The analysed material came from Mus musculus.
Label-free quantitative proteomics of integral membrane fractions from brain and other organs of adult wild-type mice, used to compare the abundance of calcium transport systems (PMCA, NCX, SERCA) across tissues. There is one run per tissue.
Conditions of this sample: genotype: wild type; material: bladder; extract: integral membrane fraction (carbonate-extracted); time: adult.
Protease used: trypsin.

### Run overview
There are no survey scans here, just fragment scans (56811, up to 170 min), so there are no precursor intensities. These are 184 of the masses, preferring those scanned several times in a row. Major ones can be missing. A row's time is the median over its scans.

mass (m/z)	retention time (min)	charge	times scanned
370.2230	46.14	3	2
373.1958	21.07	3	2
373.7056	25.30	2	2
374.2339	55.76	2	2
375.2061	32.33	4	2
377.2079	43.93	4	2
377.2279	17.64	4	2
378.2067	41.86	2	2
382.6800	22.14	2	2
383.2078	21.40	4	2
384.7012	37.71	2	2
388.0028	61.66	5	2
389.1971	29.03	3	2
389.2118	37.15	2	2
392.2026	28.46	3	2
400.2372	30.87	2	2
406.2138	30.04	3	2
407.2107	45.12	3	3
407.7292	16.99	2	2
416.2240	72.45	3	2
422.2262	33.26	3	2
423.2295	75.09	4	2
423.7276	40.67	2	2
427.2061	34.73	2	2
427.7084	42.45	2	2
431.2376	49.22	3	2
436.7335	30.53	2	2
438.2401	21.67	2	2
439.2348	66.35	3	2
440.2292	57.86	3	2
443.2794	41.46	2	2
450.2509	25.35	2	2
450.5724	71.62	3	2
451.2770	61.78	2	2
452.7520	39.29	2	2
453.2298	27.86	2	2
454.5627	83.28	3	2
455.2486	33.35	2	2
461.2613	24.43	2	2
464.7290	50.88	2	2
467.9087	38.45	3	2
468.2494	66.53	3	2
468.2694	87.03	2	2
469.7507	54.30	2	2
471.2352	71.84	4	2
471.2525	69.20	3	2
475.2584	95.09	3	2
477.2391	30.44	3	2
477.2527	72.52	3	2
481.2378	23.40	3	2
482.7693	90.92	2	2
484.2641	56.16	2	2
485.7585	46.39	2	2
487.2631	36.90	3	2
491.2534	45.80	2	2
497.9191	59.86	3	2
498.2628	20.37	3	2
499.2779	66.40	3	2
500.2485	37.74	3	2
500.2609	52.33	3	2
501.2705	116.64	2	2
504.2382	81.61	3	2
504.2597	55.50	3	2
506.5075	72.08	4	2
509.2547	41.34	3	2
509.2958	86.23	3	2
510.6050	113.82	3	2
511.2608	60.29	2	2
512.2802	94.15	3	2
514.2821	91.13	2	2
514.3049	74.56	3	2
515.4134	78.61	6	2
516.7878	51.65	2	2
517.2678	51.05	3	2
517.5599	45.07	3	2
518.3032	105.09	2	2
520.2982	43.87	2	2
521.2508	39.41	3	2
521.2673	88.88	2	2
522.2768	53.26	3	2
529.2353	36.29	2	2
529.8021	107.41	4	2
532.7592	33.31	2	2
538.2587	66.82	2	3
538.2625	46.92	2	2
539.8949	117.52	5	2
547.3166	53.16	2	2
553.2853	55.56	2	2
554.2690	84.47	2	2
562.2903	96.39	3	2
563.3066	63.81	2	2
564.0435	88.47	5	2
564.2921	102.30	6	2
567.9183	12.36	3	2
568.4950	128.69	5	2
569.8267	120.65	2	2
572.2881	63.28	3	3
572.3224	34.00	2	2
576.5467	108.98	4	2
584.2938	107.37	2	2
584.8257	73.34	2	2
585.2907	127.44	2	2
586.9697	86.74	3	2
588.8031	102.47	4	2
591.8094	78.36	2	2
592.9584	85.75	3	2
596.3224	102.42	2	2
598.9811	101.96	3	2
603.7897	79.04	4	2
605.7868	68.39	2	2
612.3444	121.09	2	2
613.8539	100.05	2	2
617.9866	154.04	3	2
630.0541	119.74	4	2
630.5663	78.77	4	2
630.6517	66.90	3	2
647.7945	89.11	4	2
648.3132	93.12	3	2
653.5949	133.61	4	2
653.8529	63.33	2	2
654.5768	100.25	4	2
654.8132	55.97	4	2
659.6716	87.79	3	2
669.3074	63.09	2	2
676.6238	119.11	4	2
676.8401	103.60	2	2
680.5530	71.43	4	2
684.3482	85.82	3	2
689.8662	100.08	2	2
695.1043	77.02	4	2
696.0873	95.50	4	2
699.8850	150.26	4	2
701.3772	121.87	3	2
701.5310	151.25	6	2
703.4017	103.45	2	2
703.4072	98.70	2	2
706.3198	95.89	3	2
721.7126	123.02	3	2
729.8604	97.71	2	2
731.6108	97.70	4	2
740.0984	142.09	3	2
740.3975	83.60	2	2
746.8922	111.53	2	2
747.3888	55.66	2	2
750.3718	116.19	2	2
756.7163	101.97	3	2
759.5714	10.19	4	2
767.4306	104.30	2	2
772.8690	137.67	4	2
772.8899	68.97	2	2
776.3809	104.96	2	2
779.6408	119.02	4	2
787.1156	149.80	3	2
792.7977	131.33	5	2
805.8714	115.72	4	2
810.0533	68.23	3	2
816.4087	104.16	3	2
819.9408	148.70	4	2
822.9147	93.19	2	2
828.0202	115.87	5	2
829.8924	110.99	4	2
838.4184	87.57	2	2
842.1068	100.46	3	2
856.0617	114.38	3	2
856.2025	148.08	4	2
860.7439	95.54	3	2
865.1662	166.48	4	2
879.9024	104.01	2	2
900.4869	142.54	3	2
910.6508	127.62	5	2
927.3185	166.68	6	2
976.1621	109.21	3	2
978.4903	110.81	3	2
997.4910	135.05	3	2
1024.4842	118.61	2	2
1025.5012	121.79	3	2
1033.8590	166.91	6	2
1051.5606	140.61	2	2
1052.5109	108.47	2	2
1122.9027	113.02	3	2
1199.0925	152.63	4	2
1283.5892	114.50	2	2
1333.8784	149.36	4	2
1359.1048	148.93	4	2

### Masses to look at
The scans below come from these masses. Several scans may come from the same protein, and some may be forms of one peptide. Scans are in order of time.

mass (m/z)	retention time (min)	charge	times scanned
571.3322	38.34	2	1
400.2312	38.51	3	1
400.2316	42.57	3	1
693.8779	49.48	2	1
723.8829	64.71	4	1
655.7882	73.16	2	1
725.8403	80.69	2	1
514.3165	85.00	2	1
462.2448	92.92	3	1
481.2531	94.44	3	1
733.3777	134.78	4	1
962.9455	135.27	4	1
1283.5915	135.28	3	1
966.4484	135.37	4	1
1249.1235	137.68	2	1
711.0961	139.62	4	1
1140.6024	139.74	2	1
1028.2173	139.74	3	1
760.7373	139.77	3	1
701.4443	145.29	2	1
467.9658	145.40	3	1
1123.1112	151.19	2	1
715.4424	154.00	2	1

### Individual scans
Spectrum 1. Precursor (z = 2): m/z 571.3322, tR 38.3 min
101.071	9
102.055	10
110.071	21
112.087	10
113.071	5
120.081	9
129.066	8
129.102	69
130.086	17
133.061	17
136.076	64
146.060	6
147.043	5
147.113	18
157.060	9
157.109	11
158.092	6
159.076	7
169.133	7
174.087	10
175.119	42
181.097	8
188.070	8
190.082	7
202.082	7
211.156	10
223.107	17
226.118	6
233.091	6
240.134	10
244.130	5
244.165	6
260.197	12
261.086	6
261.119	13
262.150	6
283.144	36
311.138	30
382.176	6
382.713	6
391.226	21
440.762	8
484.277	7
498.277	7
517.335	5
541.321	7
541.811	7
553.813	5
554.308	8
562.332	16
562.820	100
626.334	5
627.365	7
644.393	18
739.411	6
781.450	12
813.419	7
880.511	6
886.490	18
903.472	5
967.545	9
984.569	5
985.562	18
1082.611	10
Ranked matches: {"RVFLQHVSR": "very high"}
Protein: Endoplasmic reticulum metallopeptidase 1 (Ermp1, Q3UVK0)
Peaks accounted for: immonium Q (101.07), immonium H (110.07), immonium R-NH3 (112.09), immonium F (120.08), y1-H2O (157.11), y1-NH3 (158.09), y1 (175.12), y2 (262.15), b6-NH3++ (382.71), b6++ (391.23), b7++ (440.76), b8++ (484.28), y4 (498.28), p-H2O++ (562.33), p-NH3++ (562.82), y5 (626.33), b5-NH3 (627.37), b5 (644.39), y6 (739.41), b6 (781.45), b7 (880.51), y7 (886.49), b8 (967.55), y8 (985.56)

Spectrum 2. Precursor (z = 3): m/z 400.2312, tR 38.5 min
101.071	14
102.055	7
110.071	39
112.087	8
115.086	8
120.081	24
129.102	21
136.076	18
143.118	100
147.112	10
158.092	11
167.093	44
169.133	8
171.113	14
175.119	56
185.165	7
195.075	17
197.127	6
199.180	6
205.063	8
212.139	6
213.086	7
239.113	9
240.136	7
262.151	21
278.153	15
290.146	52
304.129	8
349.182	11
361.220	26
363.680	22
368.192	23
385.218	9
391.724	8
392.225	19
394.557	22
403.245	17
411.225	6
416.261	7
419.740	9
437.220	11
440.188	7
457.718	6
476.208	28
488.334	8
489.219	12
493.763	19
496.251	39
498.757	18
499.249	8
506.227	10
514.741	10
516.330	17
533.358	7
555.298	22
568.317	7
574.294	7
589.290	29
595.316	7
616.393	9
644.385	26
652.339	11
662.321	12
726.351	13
Against scan 1, this peptide measures about 57.02 Da heavier. Shared peaks include scan 1's b5, y1 and y2. Moved by the same mass, divided by the ion's charge: scan 1's b6++ to 419.74, y4 to 555.30.
Ranked matches: {"RVFLQH[+57.0215]VSR": "high"}
Protein: Endoplasmic reticulum metallopeptidase 1 (Ermp1, Q3UVK0)
Peaks accounted for: immonium Q (101.07), immonium H (110.07), immonium R-NH3 (112.09), b2-NH3++ (120.08), y1-NH3 (158.09), y1 (175.12), y2 (262.15), y4++ (278.15), y3 (361.22), p-NH3+++ (394.56), b3 (403.25), b6-NH3++ (411.23), b6++ (419.74), a4 (488.33), b4 (516.33), y4 (555.30), a5 (616.39), b5 (644.39)

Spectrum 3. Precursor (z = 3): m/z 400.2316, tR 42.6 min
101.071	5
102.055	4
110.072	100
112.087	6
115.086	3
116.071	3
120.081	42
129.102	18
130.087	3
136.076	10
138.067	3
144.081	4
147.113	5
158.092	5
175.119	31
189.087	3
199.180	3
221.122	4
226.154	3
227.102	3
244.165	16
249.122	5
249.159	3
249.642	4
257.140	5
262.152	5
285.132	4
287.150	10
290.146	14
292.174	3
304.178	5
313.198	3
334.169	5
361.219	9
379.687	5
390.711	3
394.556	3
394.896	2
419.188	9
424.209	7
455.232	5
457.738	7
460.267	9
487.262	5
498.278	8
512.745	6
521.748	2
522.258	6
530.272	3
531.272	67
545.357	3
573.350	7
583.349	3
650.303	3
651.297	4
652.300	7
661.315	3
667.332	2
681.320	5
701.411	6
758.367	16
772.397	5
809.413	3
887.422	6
Ranked matches: {"[+57.0215]-RVFLQHVSR": "low"}
Protein: Endoplasmic reticulum metallopeptidase 1 (Ermp1, Q3UVK0), if the peptide is right
Peaks accounted for: immonium Q (101.07), immonium H (110.07), immonium R-NH3 (112.09), immonium F (120.08), y1-NH3 (158.09), y1 (175.12), y4++ (249.64), y2 (262.15), b2 (313.20), y3 (361.22), p-NH3+++ (394.56), b3 (460.27), y4 (498.28), a4 (545.36), b4 (573.35), b5 (701.41)

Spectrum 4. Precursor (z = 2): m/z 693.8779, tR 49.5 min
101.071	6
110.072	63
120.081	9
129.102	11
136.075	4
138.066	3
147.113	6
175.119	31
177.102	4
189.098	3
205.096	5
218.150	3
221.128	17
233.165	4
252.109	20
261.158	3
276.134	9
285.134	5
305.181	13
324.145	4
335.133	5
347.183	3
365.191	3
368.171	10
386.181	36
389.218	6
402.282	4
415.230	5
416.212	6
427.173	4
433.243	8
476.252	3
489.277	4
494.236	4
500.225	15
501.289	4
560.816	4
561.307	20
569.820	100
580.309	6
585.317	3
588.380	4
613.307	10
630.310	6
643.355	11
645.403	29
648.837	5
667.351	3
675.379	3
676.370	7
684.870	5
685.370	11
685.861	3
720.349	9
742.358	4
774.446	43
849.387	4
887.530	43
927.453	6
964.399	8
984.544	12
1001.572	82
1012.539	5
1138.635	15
Ranked matches: {"TFHNLEGSVVKR": "very high"}
Protein: Endoplasmic reticulum metallopeptidase 1 (Ermp1, Q3UVK0)
Peaks accounted for: immonium H (110.07), immonium F (120.08), y1 (175.12), a2 (221.13), internal HN (252.11), internal FH (285.13), internal HNL (365.19), b3-H2O (368.17), b3 (386.18), y3 (402.28), internal HNLE (494.24), b4 (500.23), y9++ (501.29), y10-H2O++ (560.82), y10-NH3++ (561.31), y10++ (569.82), a5 (585.32), y5 (588.38), b5 (613.31), y11++ (643.36), y6 (645.40), p-H2O++ (684.87), p-NH3++ (685.37), b6 (742.36), y7 (774.45), y8 (887.53), y9-NH3 (984.54), y9 (1001.57), y10 (1138.64)

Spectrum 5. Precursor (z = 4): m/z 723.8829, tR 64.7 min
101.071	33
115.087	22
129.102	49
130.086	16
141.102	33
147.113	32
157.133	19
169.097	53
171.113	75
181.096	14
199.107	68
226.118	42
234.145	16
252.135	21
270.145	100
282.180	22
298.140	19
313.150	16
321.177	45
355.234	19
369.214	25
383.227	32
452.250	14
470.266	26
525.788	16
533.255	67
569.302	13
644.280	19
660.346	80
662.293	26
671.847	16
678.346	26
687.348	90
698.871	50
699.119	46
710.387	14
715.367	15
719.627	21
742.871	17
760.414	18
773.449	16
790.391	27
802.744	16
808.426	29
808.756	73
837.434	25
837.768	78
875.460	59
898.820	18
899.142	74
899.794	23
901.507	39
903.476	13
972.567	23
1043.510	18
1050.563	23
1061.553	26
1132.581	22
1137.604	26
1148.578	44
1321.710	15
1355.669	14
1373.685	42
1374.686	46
Ranked matches: {"TPALSPQRPLTTQQPQSGTLKEPDSSK": "very high"}
Protein: Synapsin-2 (Syn2, Q64332)
Peaks accounted for: immonium Q (101.07), y1-H2O (129.10), y1-NH3 (130.09), internal PA-CO (141.10), y1 (147.11), internal PA (169.10), a2 (171.11), b2-H2O (181.10), b2 (199.11), internal PQ (226.12), y2 (234.15), b3-H2O (252.14), b3 (270.15), internal PAL (282.18), internal SPQ (313.15), y3 (321.18), a4 (355.23), internal PALS (369.21), b4 (383.23), y8++ (452.25), b5 (470.27), y5 (533.26), y6-H2O (644.28), y6 (662.29), b7-NH3 (678.35), y13++ (687.35), p-NH3++++ (719.63), y14-NH3++ (742.87), b14++ (760.41), y7 (790.39), y22+++ (808.43), y22+++ isotope (808.76), y23+++ (837.43), y25+++ (898.82), y8 (903.48), y10 (1061.55), y11 (1148.58), y13-H2O (1355.67), y13 (1373.69), y13 isotope (1374.69)

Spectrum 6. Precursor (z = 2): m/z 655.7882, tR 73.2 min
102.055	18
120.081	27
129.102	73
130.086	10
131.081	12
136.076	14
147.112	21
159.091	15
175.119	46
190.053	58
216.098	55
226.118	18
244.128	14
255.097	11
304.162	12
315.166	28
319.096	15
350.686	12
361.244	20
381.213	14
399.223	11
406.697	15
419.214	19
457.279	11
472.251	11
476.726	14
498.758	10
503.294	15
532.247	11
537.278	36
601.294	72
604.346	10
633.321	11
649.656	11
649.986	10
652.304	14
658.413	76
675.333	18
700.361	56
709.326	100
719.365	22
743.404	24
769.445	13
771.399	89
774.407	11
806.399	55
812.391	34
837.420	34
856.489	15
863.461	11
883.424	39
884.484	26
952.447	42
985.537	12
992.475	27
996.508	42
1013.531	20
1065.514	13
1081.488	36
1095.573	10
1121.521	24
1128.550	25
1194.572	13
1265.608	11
Ranked matches: {"[+42.0106]-M[+15.9949]EWSSESAAVR": "very high"}
Protein: Endoplasmic reticulum metallopeptidase 1 (Ermp1, Q3UVK0)
Peaks accounted for: immonium E (102.06), immonium W (159.09), y1 (175.12), b1 (190.05), b2-CH4SO (255.10), b2 (319.10), y5 (503.29), y7 (719.37), y8 (806.40), y9 (992.48), y10 (1121.52)
Probable co-eluting peptide: RDTVEVALEDKGDNTFR/3 at m/z 655.66, with b4 (472.25), y4 (537.28), b5 (601.29), y5 (652.30), b6 (700.36), y6 (709.33), b7 (771.40), y7 (837.42), b8 (884.48), y8 (952.45), b9 (1013.53), y9 (1081.49), b10 (1128.55), y10 (1194.57), y11 (1265.61)

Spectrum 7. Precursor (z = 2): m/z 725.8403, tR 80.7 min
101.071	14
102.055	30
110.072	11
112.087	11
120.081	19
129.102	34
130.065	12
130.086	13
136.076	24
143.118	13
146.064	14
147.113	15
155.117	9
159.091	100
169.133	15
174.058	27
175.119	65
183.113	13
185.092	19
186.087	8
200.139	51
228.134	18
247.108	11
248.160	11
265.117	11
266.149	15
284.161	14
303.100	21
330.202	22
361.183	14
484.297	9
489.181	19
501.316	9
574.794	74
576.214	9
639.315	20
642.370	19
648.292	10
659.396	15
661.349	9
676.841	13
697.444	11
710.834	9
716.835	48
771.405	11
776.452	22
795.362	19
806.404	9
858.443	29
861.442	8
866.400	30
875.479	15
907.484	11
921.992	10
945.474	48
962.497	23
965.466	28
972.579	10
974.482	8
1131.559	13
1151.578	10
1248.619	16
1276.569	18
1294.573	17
Ranked matches: {"[+42.0106]-MEWSSESAAVRR": "very high"}
Protein: Endoplasmic reticulum metallopeptidase 1 (Ermp1, Q3UVK0)
Peaks accounted for: immonium E (102.06), immonium R-NH3 (112.09), a1 (146.06), immonium W (159.09), b1 (174.06), y1 (175.12), b2 (303.10), y6++ (330.20), y4-NH3 (484.30), b3 (489.18), y10++ (574.79), b4 (576.21), y11++ (639.32), y6-NH3 (642.37), y6 (659.40), p-H2O++ (716.84), y7-NH3 (771.41), y8-NH3 (858.44), y8 (875.48), y9-NH3 (945.47), y9 (962.50), y10-NH3 (1131.56), b11 (1276.57)
Probable co-eluting peptide: TTPSVVAFTADGER/2 at m/z 725.86, with y3 (361.18), y6 (648.29), y7 (795.36), y8 (866.40), y9 (965.47), y11 (1151.58), y12 (1248.62)

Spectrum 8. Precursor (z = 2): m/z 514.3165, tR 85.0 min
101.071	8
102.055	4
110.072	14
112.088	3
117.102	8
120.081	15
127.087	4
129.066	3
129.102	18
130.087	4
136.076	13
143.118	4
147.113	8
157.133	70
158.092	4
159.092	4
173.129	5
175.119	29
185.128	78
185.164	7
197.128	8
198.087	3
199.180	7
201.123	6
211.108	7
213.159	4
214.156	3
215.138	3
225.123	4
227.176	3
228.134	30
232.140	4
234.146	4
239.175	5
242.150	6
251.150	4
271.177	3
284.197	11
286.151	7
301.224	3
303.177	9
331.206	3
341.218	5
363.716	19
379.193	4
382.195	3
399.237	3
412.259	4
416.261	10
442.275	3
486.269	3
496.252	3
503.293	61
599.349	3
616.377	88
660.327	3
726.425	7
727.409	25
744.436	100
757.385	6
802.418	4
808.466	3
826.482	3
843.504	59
Ranked matches: {"ALVQLSLQR": "very high"}
Protein: Endoplasmic reticulum metallopeptidase 1 (Ermp1, Q3UVK0)
Peaks accounted for: immonium Q (101.07), immonium R-NH3 (112.09), a2 (157.13), y1-NH3 (158.09), internal LS-CO (173.13), y1 (175.12), b2 (185.13), internal LV-CO (185.16), internal LS (201.12), internal LV (213.16), internal QL-CO (214.16), internal VQ (228.13), internal QL (242.15), b3 (284.20), y2-NH3 (286.15), y2 (303.18), internal LVQ (341.22), y6-H2O++ (363.72), y3-NH3 (399.24), b4 (412.26), y3 (416.26), y4-NH3 (486.27), y4 (503.29), y5-NH3 (599.35), y5 (616.38), y6-H2O (726.43), y6-NH3 (727.41), y6 (744.44), y7-NH3 (826.48), y7 (843.50)

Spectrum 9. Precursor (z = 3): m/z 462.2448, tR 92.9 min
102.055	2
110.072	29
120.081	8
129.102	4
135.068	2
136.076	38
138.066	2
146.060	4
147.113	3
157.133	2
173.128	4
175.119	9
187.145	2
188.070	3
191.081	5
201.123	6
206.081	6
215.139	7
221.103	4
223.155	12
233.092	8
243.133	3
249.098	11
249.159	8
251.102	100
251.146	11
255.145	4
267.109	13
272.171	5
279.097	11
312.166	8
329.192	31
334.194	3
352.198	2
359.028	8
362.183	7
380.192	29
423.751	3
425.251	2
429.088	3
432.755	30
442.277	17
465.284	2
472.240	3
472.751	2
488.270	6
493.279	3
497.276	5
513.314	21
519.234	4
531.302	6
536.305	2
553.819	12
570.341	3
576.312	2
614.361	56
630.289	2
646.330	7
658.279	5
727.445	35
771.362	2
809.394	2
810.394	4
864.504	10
Ranked matches: {"DYLEHITAIGPR": "very high"}
Protein: Endoplasmic reticulum metallopeptidase 1 (Ermp1, Q3UVK0)
Peaks accounted for: immonium E (102.06), immonium H (110.07), immonium Y (136.08), y1 (175.12), internal IT-CO (187.15), internal IT (215.14), internal LE (243.13), internal EH-H2O (249.10), a2 (251.10), y2-NH3 (255.15), internal EH (267.11), y2 (272.17), b2 (279.10), y3-NH3 (312.17), y3 (329.19), internal HIT (352.20), internal LEH-H2O (362.18), internal LEH (380.19), y8-H2O++ (423.75), y4-NH3 (425.25), y8++ (432.76), y4 (442.28), y9-H2O++ (488.27), internal LEHI (493.28), y9++ (497.28), y5 (513.31), y10++ (553.82), y6 (614.36), a5 (630.29), b5 (658.28), y7 (727.45), b6 (771.36), y8 (864.50)

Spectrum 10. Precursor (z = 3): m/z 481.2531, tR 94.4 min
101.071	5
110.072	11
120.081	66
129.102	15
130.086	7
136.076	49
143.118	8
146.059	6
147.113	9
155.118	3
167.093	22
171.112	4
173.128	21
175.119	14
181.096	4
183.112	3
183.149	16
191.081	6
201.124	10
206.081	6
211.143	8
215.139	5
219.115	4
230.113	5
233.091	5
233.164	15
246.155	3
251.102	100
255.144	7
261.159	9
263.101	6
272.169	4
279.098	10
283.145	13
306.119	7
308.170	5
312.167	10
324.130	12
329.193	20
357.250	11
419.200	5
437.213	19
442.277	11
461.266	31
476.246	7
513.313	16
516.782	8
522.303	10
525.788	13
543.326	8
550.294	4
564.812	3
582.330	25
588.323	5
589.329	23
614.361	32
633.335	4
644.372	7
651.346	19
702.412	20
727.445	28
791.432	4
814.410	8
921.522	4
Against scan 9, the neutral mass is about 57.02 Da heavier. The peaks in common include scan 9's b2, y1, y2, y3, y4, y5, y6 and y7. Moved by the same mass, divided by the ion's charge: that scan's y8 to 921.52, y8++ to 461.27, y9++ to 525.79, y10++ to 582.33.
Ranked matches: {"DYLEH[+57.0215]ITAIGPR": "high"}
Protein: Endoplasmic reticulum metallopeptidase 1 (Ermp1, Q3UVK0)
Peaks accounted for: immonium H (110.07), immonium Y (136.08), internal IG-CO (143.12), internal IG (171.11), y1 (175.12), internal IT (215.14), a2 (251.10), y2-NH3 (255.14), y2 (272.17), b2 (279.10), internal EH[+57.0215]-H2O (306.12), internal H[+57.0215]I (308.17), y3-NH3 (312.17), internal EH[+57.0215] (324.13), y3 (329.19), internal LEH[+57.0215] (437.21), y4 (442.28), y8++ (461.27), y5 (513.31), y9-H2O++ (516.78), y9++ (525.79), internal LEH[+57.0215]I (550.29), y10++ (582.33), y6 (614.36), y7 (727.45), y8 (921.52)

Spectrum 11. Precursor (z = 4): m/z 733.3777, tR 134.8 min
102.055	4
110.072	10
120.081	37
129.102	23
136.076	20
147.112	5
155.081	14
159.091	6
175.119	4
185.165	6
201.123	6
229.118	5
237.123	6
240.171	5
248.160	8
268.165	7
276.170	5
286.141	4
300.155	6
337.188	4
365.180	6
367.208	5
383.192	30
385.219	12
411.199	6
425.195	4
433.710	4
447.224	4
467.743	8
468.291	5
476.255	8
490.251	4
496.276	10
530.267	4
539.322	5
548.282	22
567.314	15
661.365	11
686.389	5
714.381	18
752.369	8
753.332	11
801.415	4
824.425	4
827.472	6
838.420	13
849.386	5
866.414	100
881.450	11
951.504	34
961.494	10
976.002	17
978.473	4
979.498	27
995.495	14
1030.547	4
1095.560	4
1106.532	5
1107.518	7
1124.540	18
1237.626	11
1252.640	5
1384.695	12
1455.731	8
Ranked matches: {"IYRDFGNIPGIDLAFIENGYIYHTK selected as M+1": "very high"}
Protein: Endoplasmic reticulum metallopeptidase 1 (Ermp1, Q3UVK0)
Peaks accounted for: immonium E (102.06), immonium H (110.07), immonium F (120.08), y1-H2O (129.10), immonium Y (136.08), y1 (147.11), internal PG (155.08), internal ID-CO (201.12), internal ID (229.12), y2 (248.16), internal IPG (268.17), internal GID (286.14), internal DLA (300.16), y3-H2O (367.21), internal PGID (383.19), y3 (385.22), b7-NH3++ (425.20), b7++ (433.71), internal DLAF (447.22), b8++ (490.25), internal PGIDL (496.28), b4-H2O (530.27), b4 (548.28), internal PGIDLA (567.31), y5 (661.37), b6 (752.37), y6 (824.43), b15-NH3++ (838.42), b7-NH3 (849.39), b7 (866.41), y7 (881.45), a8 (951.50), b8-H2O (961.49), y17++ (976.00), y8-NH3 (978.47), b8 (979.50), y8 (995.50), y9-H2O (1106.53), y9-NH3 (1107.52), y9 (1124.54), y10 (1237.63), y11 (1384.70), y12 (1455.73)

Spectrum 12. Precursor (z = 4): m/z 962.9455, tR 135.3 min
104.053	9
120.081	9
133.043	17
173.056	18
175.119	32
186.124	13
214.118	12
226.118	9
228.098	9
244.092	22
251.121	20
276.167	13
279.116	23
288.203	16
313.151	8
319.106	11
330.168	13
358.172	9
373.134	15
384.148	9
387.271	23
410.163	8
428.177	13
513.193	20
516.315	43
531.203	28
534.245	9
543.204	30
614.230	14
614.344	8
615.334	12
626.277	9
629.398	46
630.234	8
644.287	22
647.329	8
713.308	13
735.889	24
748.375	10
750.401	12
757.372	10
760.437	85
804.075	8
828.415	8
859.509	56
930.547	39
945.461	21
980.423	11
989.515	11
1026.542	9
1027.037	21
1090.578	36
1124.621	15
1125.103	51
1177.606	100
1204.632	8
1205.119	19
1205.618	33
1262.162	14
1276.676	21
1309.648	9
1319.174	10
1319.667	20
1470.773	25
Ranked matches: {"DGAESAILANC[+57.0215]HFDSVANSPGASDDAVSC[+57.0215]AVMLEVLR": "very high"}
Protein: Endoplasmic reticulum metallopeptidase 1 (Ermp1, Q3UVK0)
Peaks accounted for: immonium M (104.05), immonium F (120.08), immonium C(cam) (133.04), b2 (173.06), y1 (175.12), internal PGA (226.12), b3 (244.09), y2 (288.20), internal SPGA (313.15), internal SC[+57.0215]A (319.11), b4 (373.13), y3 (387.27), internal PGASD (428.18), b6-H2O (513.19), y4 (516.32), b6 (531.20), internal PGASDD (543.20), b7-H2O (626.28), y5 (629.40), b7 (644.29), b8 (757.37), y6 (760.44), b9 (828.42), y7 (859.51), y8 (930.55), y18++ (945.46), b19++ (980.42), y9 (1090.58), y10 (1177.61), y11 (1276.68)

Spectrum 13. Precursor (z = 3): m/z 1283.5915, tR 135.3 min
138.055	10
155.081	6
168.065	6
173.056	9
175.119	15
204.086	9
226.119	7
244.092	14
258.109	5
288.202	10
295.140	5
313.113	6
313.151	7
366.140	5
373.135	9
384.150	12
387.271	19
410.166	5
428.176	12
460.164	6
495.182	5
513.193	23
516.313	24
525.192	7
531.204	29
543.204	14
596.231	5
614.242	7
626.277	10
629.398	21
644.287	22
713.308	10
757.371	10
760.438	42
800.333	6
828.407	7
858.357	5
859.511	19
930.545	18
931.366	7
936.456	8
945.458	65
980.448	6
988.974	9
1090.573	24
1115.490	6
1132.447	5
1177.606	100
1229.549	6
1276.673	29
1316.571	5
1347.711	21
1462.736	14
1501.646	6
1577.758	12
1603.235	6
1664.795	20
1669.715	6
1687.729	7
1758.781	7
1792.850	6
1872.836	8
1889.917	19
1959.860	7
Same neutral mass as scan 12, at another charge and at about the same time. Shared peaks include that scan's y5, y6, y7, y8, y9, y10, y11 and y18++.
Ranked matches: {"DGAESAILANC[+57.0215]HFDSVANSPGASDDAVSC[+57.0215]AVMLEVLR": "very high"}
Protein: Endoplasmic reticulum metallopeptidase 1 (Ermp1, Q3UVK0)
Peaks accounted for: internal PG (155.08), b2 (173.06), y1 (175.12), internal PGA (226.12), b3 (244.09), internal GAE (258.11), y2 (288.20), internal SPGA (313.15), b4 (373.14), y3 (387.27), internal PGASD (428.18), b5 (460.16), b6-H2O (513.19), y4 (516.31), b6 (531.20), internal PGASDD (543.20), b7-H2O (626.28), y5 (629.40), b7 (644.29), b8 (757.37), y6 (760.44), b9 (828.41), y7 (859.51), y8 (930.55), y18-H2O++ (936.46), y18++ (945.46), y19++ (988.97), y9 (1090.57), y10 (1177.61), y11 (1276.67), y12 (1347.71), y13 (1462.74), b14 (1501.65), y14 (1577.76), y30++ (1603.24), y15 (1664.80), b16-H2O (1669.72), b16 (1687.73), b17 (1758.78), y17 (1792.85), y18 (1889.92), b19 (1959.86)

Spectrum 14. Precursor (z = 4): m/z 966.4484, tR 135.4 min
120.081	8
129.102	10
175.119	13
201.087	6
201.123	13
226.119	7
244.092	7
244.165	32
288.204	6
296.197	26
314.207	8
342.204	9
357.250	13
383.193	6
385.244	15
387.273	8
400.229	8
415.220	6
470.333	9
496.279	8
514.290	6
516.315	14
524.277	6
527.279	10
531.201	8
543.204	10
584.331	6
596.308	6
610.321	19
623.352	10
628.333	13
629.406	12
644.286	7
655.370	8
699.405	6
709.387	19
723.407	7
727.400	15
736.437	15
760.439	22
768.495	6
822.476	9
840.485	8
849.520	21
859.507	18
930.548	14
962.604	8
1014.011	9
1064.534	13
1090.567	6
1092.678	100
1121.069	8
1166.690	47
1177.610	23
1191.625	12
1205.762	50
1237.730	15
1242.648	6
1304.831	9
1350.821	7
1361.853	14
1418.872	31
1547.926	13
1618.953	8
Ranked matches: {"DGAESAILANC[+57.0215]HFDSVANSPGASDDAVSC[+71.0371]AVMLEVLR": "low"}
Protein: Endoplasmic reticulum metallopeptidase 1 (Ermp1, Q3UVK0), if the peptide is right
Peaks accounted for: immonium F (120.08), y1 (175.12), b3 (244.09), y2 (288.20), y3 (387.27), y4 (516.32), b6 (531.20), y10++ (596.31), y5 (629.41), b7 (644.29), y6 (760.44), y7 (859.51), y8 (930.55), y10 (1191.63)

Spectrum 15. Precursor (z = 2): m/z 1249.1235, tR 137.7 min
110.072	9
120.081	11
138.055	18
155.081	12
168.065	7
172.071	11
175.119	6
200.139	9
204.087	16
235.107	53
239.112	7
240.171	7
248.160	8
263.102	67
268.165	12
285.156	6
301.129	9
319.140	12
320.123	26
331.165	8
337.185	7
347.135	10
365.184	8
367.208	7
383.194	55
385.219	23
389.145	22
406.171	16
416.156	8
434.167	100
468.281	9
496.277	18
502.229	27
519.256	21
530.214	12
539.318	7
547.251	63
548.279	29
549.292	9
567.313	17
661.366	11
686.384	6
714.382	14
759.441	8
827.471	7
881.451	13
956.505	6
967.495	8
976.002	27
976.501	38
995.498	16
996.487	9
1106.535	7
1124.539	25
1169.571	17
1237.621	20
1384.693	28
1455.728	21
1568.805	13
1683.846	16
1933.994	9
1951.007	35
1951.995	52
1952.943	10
Ranked matches: {"DFGNIPGIDLAFIENGYIYHTK": "very high"}
Protein: Endoplasmic reticulum metallopeptidase 1 (Ermp1, Q3UVK0)
Peaks accounted for: immonium H (110.07), immonium F (120.08), internal PG (155.08), internal GN (172.07), a2 (235.11), internal HT (239.11), y2 (248.16), b2 (263.10), internal IPG (268.17), internal GNI (285.16), internal YH (301.13), internal FGN (319.14), b3 (320.12), y3-H2O (367.21), internal PGID (383.19), y3 (385.22), a4 (406.17), b4-H2O (416.16), b4 (434.17), internal PGIDL (496.28), a5 (519.26), b5 (547.25), y4 (548.28), internal PGIDLA (567.31), y5 (661.37), y7 (881.45), y17-NH3++ (967.50), y17++ (976.00), y17++ isotope (976.50), y8 (995.50), y9-H2O (1106.54), y9 (1124.54), y10 (1237.62), y11 (1384.69), y12 (1455.73), y13 (1568.81), y14 (1683.85), y17 (1951.01), y17 isotope (1952.00)

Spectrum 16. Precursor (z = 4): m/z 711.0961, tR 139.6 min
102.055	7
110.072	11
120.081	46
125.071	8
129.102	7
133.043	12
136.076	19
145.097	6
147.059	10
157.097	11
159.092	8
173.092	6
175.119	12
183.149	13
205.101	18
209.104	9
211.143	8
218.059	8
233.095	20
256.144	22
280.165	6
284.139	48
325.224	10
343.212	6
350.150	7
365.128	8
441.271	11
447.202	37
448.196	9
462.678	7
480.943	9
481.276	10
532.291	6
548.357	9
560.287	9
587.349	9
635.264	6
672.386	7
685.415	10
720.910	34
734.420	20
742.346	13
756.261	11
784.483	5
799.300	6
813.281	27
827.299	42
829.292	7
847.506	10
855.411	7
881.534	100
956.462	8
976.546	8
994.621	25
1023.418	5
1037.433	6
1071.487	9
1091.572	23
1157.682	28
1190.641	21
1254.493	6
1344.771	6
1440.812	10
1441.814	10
Ranked matches: {"AHC[+71.0371]EEDAPLC[+57.0215]GFPWYLPVHFLIR": "moderate"}
Protein: Endoplasmic reticulum metallopeptidase 1 (Ermp1, Q3UVK0), if the peptide is right
Peaks accounted for: immonium E (102.06), immonium H (110.07), immonium F (120.08), immonium C(cam) (133.04), immonium Y (136.08), immonium W (159.09), y1 (175.12), internal PL-CO (183.15), b2 (209.10), internal PL (211.14), internal C[+57.0215]G (218.06), internal PW-CO (256.14), internal PW (284.14), y5++ (343.21), internal WY (350.15), internal C[+57.0215]GF (365.13), y7++ (441.27), internal PWY (447.20), b8++ (462.68), y11+++ (480.94), y11+++ isotope (481.28), y4 (548.36), internal PWYL (560.29), y10++ (672.39), y5 (685.42), y11++ (720.91), b6 (756.26), y6 (784.48), a7 (799.30), b7 (827.30), y7 (881.53), y8 (994.62), b9 (1037.43), y9 (1157.68), b11 (1254.49), y11 (1440.81), y11 isotope (1441.81)

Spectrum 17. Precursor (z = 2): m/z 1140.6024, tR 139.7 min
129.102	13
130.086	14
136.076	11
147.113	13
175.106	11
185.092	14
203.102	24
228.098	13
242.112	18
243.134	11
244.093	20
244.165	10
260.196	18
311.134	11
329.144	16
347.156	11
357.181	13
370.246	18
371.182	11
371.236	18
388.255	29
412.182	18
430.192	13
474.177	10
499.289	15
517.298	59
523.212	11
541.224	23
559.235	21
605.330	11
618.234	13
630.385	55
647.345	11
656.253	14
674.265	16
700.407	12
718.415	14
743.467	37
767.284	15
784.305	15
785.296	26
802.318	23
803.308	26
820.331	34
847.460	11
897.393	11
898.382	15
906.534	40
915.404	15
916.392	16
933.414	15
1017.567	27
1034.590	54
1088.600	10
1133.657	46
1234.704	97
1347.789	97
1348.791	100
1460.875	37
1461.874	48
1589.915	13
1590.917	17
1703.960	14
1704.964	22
Ranked matches: {"TTGSTENEILTVQYLLEQIK": "very high"}
Protein: Endoplasmic reticulum metallopeptidase 1 (Ermp1, Q3UVK0)
Peaks accounted for: y1-H2O (129.10), y1-NH3 (130.09), immonium Y (136.08), y1 (147.11), a2 (175.11), b2-H2O (185.09), b2 (203.10), b3-H2O (242.11), internal EI (243.13), internal EN (244.09), y2 (260.20), b4-H2O (329.14), b4 (347.16), y3-H2O (370.25), y3 (388.26), b5-H2O (430.19), y4-H2O (499.29), y4 (517.30), b6-H2O (559.24), y5 (630.39), b7-NH3 (674.27), y6 (743.47), b8-H2O (802.32), b8-NH3 (803.31), b8 (820.33), y7 (906.53), b9-H2O (915.40), b9-NH3 (916.39), b9 (933.41), y8-NH3 (1017.57), y8 (1034.59), y9 (1133.66), y10 (1234.70), y11 (1347.79), y11 isotope (1348.79), y12 (1460.88), y12 isotope (1461.87), y13 (1589.92), y13 isotope (1590.92), y14 (1703.96), y14 isotope (1704.96)

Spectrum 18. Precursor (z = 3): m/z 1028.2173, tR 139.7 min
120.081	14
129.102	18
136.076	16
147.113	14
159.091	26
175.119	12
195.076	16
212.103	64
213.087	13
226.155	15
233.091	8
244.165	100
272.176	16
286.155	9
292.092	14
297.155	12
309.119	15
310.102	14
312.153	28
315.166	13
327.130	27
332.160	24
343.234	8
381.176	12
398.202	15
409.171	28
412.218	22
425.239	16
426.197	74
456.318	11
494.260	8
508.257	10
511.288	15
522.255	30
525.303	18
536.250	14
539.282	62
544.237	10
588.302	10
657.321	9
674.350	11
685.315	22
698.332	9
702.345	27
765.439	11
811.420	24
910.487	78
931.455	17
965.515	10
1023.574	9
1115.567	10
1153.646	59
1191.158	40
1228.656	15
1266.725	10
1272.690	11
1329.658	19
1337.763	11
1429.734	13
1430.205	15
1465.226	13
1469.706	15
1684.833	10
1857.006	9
Ranked matches: {"NPDVLYPSLNIGSFDLAIPEKIDDLVPK": "high"}
Protein: Alpha-1,3/1,6-mannosyltransferase ALG2 (Alg2, Q9DBE8)
Peaks accounted for: immonium F (120.08), y1-H2O (129.10), immonium Y (136.08), y1 (147.11), b2-NH3 (195.08), b2 (212.10), internal PD (213.09), y2-H2O (226.16), y2 (244.17), internal SLN-H2O (297.16), b3-H2O (309.12), b3-NH3 (310.10), internal PDV (312.15), internal SLN (315.17), b3 (327.13), y3 (343.23), a4 (398.20), b4-NH3 (409.17), internal PSLN (412.22), internal PDVL (425.24), b4 (426.20), y4 (456.32), a5 (511.29), b5-NH3 (522.26), internal PSLNI (525.30), b5 (539.28), internal PDVLY (588.30), a6 (674.35), b6-NH3 (685.32), internal PEKIDD (698.33), b6 (702.35), y10 (1153.65), y22++ (1191.16), y11 (1266.73), y23++ (1272.69), y12 (1337.76), y17 (1857.01)

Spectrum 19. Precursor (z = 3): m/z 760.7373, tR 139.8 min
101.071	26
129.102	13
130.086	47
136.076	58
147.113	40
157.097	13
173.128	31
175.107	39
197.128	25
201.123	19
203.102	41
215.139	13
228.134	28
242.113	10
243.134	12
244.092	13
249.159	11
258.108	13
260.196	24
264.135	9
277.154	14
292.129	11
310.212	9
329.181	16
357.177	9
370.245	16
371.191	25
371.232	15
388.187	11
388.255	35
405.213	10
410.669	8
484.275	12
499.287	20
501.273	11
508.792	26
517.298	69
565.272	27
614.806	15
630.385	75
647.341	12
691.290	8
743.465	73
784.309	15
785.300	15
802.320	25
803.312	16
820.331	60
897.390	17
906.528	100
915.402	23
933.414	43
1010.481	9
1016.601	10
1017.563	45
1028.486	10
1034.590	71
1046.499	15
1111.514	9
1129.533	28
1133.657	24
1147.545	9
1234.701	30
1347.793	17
Same neutral mass as scan 17, in a different charge state and at about the same time. Recurring here: that scan's y4, y5, y6, y7, y8, y9, y10 and y11.
Ranked matches: {"TTGSTENEILTVQYLLEQIK": "very high"}
Protein: Endoplasmic reticulum metallopeptidase 1 (Ermp1, Q3UVK0)
Peaks accounted for: immonium Q (101.07), y1-H2O (129.10), y1-NH3 (130.09), immonium Y (136.08), y1 (147.11), internal TV-CO (173.13), a2 (175.11), internal LT-H2O (197.13), internal TV (201.12), b2 (203.10), internal LT (215.14), internal VQ (228.13), b3-H2O (242.11), internal EI (243.13), internal EN (244.09), internal YL-CO (249.16), internal EQ (258.11), y2 (260.20), internal QY-CO (264.14), internal YL (277.15), internal QY (292.13), internal TVQ (329.18), internal NEI (357.18), y3-H2O (370.25), internal LEQ (371.19), y3-NH3 (371.23), y3 (388.26), internal QYL (405.21), internal LLEQ (484.28), y4-H2O (499.29), y8-H2O++ (508.79), y4 (517.30), y5 (630.39), b7 (691.29), y6 (743.47), b8-H2O (802.32), b8-NH3 (803.31), b8 (820.33), y7 (906.53), b9-H2O (915.40), b9 (933.41), y8-NH3 (1017.56), b10-H2O (1028.49), y8 (1034.59), b10 (1046.50), b11-H2O (1129.53), y9 (1133.66), b11 (1147.55), y10 (1234.70), y11 (1347.79)

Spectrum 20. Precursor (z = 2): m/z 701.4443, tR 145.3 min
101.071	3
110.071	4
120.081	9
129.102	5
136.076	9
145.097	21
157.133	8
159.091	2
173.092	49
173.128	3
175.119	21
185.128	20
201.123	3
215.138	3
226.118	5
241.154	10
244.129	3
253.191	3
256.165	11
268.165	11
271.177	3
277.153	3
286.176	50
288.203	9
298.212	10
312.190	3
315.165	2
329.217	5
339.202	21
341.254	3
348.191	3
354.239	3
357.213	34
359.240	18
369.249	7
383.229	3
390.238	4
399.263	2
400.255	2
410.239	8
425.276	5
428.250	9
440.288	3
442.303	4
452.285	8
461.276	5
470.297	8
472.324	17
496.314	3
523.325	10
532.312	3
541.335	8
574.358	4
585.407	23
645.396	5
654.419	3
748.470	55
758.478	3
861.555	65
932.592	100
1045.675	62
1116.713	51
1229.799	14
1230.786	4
Ranked matches: {"TALALALYLLALR": "very high"}
Protein: Endoplasmic reticulum metallopeptidase 1 (Ermp1, Q3UVK0)
Peaks accounted for: immonium Y (136.08), a2 (145.10), internal AL-CO (157.13), b2 (173.09), y1 (175.12), internal AL (185.13), internal ALA (256.17), b3-H2O (268.17), y2-NH3 (271.18), internal LY (277.15), b3 (286.18), y2 (288.20), internal LAL (298.21), a4 (329.22), b4-H2O (339.20), internal ALY (348.19), b4 (357.21), y3 (359.24), internal ALAL (369.25), internal LYL (390.24), a5 (442.30), b5-H2O (452.29), internal LALY (461.28), b5 (470.30), y4 (472.32), b6-H2O (523.33), b6 (541.34), y5 (585.41), b7 (654.42), y6 (748.47), y7 (861.56), y8 (932.59), y9 (1045.68), y10 (1116.71), y11 (1229.80)

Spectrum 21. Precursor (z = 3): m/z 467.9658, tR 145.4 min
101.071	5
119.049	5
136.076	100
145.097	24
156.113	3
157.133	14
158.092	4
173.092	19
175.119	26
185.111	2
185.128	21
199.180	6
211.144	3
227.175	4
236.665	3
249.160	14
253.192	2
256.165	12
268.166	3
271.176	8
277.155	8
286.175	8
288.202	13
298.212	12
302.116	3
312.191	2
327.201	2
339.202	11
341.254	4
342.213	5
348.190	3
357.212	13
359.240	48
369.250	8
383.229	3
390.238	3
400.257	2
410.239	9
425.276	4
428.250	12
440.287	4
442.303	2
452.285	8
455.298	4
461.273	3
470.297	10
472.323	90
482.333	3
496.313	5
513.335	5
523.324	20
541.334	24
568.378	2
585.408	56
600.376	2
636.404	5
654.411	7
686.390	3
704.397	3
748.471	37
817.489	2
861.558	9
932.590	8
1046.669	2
Same neutral mass as scan 20, at another charge and at about the same time. The peaks in common include that scan's y1, y2, y3, y4, y5, y6, y7 and y8.
Ranked matches: {"TALALALYLLALR": "very high"}
Protein: Endoplasmic reticulum metallopeptidase 1 (Ermp1, Q3UVK0)
Peaks accounted for: immonium Y (136.08), a2 (145.10), internal AL-CO (157.13), y1-NH3 (158.09), b2 (173.09), y1 (175.12), internal AL (185.13), internal LL-CO (199.18), internal LL (227.18), y4++ (236.67), internal LY-CO (249.16), internal ALA (256.17), b3-H2O (268.17), y2-NH3 (271.18), internal LY (277.16), b3 (286.18), y2 (288.20), internal LAL (298.21), b4-H2O (339.20), y3-NH3 (342.21), internal ALY (348.19), b4 (357.21), y3 (359.24), internal ALAL (369.25), internal LYL (390.24), a5 (442.30), b5-H2O (452.29), y4-NH3 (455.30), internal LALY (461.27), b5 (470.30), y4 (472.32), a6 (513.34), b6-H2O (523.32), b6 (541.33), y5-NH3 (568.38), y5 (585.41), b7-H2O (636.40), b7 (654.41), y6 (748.47), y7 (861.56), y8 (932.59)

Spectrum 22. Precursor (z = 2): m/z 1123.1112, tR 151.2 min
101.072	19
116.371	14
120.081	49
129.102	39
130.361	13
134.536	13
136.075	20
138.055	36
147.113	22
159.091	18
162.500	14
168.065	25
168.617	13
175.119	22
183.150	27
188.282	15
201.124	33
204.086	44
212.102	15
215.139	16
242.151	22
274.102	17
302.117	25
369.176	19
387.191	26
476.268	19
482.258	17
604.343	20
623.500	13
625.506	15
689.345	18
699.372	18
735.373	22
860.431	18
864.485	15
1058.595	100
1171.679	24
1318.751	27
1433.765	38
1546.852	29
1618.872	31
Ranked matches: {"GDTLLQALDFLPLLMQTVEK": "very high"}
Protein: Stalled ribosome sensor GCN1 (Gcn1, E9PVA8)
Peaks accounted for: immonium Q (101.07), immonium F (120.08), y1-H2O (129.10), y1 (147.11), internal TV (201.12), internal TL (215.14), internal LQ (242.15), b3 (274.10), b4-H2O (369.18), b4 (387.19), y4 (476.27), b5-H2O (482.26), b7 (699.37), y6 (735.37), y15-H2O++ (864.49), y9 (1058.60), y10 (1171.68), y11 (1318.75), y12 (1433.77), y13 (1546.85)

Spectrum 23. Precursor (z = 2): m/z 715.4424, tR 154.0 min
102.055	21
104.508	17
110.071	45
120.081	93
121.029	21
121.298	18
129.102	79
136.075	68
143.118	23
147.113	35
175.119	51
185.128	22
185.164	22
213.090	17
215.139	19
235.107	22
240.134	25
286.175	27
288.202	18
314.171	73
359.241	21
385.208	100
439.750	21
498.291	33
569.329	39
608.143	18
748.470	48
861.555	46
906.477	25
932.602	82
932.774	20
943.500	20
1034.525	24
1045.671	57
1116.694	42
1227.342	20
Against scan 21, the neutral mass is about 27.99 Da heavier. Shared peaks include scan 21's y1, y2, y3, y6 and y7. Moved by the same mass: that scan's b3 to 314.17, b4 to 385.21, b5 to 498.29, b6 to 569.33.
Ranked matches: {"[+27.9949]-TALALALYLLALR": "high"}
Protein: Endoplasmic reticulum metallopeptidase 1 (Ermp1, Q3UVK0)
Peaks accounted for: a1 (102.06), immonium Y (136.08), y1 (175.12), internal AL (185.13), a3 (286.18), y2 (288.20), b3 (314.17), y3 (359.24), b4 (385.21), b5 (498.29), b6 (569.33), y6 (748.47), y7 (861.56), y9 (1045.67)

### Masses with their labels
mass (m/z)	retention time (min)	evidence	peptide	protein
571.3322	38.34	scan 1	RVFLQHVSR	Ermp1
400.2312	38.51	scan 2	RVFLQH[+57.0215]VSR	Ermp1
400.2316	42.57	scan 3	[+57.0215]-RVFLQHVSR (only a guess)	Ermp1, if the peptide is right
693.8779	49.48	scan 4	TFHNLEGSVVKR	Ermp1
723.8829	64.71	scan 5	TPALSPQRPLTTQQPQSGTLKEPDSSK	Syn2
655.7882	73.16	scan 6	[+42.0106]-M[+15.9949]EWSSESAAVR	Ermp1
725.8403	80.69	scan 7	[+42.0106]-MEWSSESAAVRR	Ermp1
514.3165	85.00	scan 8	ALVQLSLQR	Ermp1
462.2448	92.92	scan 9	DYLEHITAIGPR	Ermp1
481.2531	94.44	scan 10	DYLEH[+57.0215]ITAIGPR	Ermp1
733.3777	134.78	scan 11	IYRDFGNIPGIDLAFIENGYIYHTK selected as M+1	Ermp1
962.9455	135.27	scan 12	DGAESAILANC[+57.0215]HFDSVANSPGASDDAVSC[+57.0215]AVMLEVLR	Ermp1
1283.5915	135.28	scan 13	DGAESAILANC[+57.0215]HFDSVANSPGASDDAVSC[+57.0215]AVMLEVLR	Ermp1
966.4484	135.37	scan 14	DGAESAILANC[+57.0215]HFDSVANSPGASDDAVSC[+71.0371]AVMLEVLR (only a guess)	Ermp1, if the peptide is right
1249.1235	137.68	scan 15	DFGNIPGIDLAFIENGYIYHTK	Ermp1
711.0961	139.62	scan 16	AHC[+71.0371]EEDAPLC[+57.0215]GFPWYLPVHFLIR (uncertain)	Ermp1, if the peptide is right
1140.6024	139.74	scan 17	TTGSTENEILTVQYLLEQIK	Ermp1
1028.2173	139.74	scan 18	NPDVLYPSLNIGSFDLAIPEKIDDLVPK	Alg2
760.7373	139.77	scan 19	TTGSTENEILTVQYLLEQIK	Ermp1
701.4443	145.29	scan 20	TALALALYLLALR	Ermp1
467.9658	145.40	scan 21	TALALALYLLALR	Ermp1
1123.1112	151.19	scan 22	GDTLLQALDFLPLLMQTVEK	Gcn1
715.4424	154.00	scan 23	[+27.9949]-TALALALYLLALR	Ermp1

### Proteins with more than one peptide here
- Scans 1, 2, 4, 6, 7, 8, 9, 10, 11, 12, 13, 15, 17, 19, 20, 21 and 23: 11 peptides of Endoplasmic reticulum metallopeptidase 1 (Ermp1, Q3UVK0). These scans cover residues 1-12, 67-88, 108-139, 188-224, 326-350 and 679-699 of its 898 residues. Scans 3, 14 and 16 may belong here too.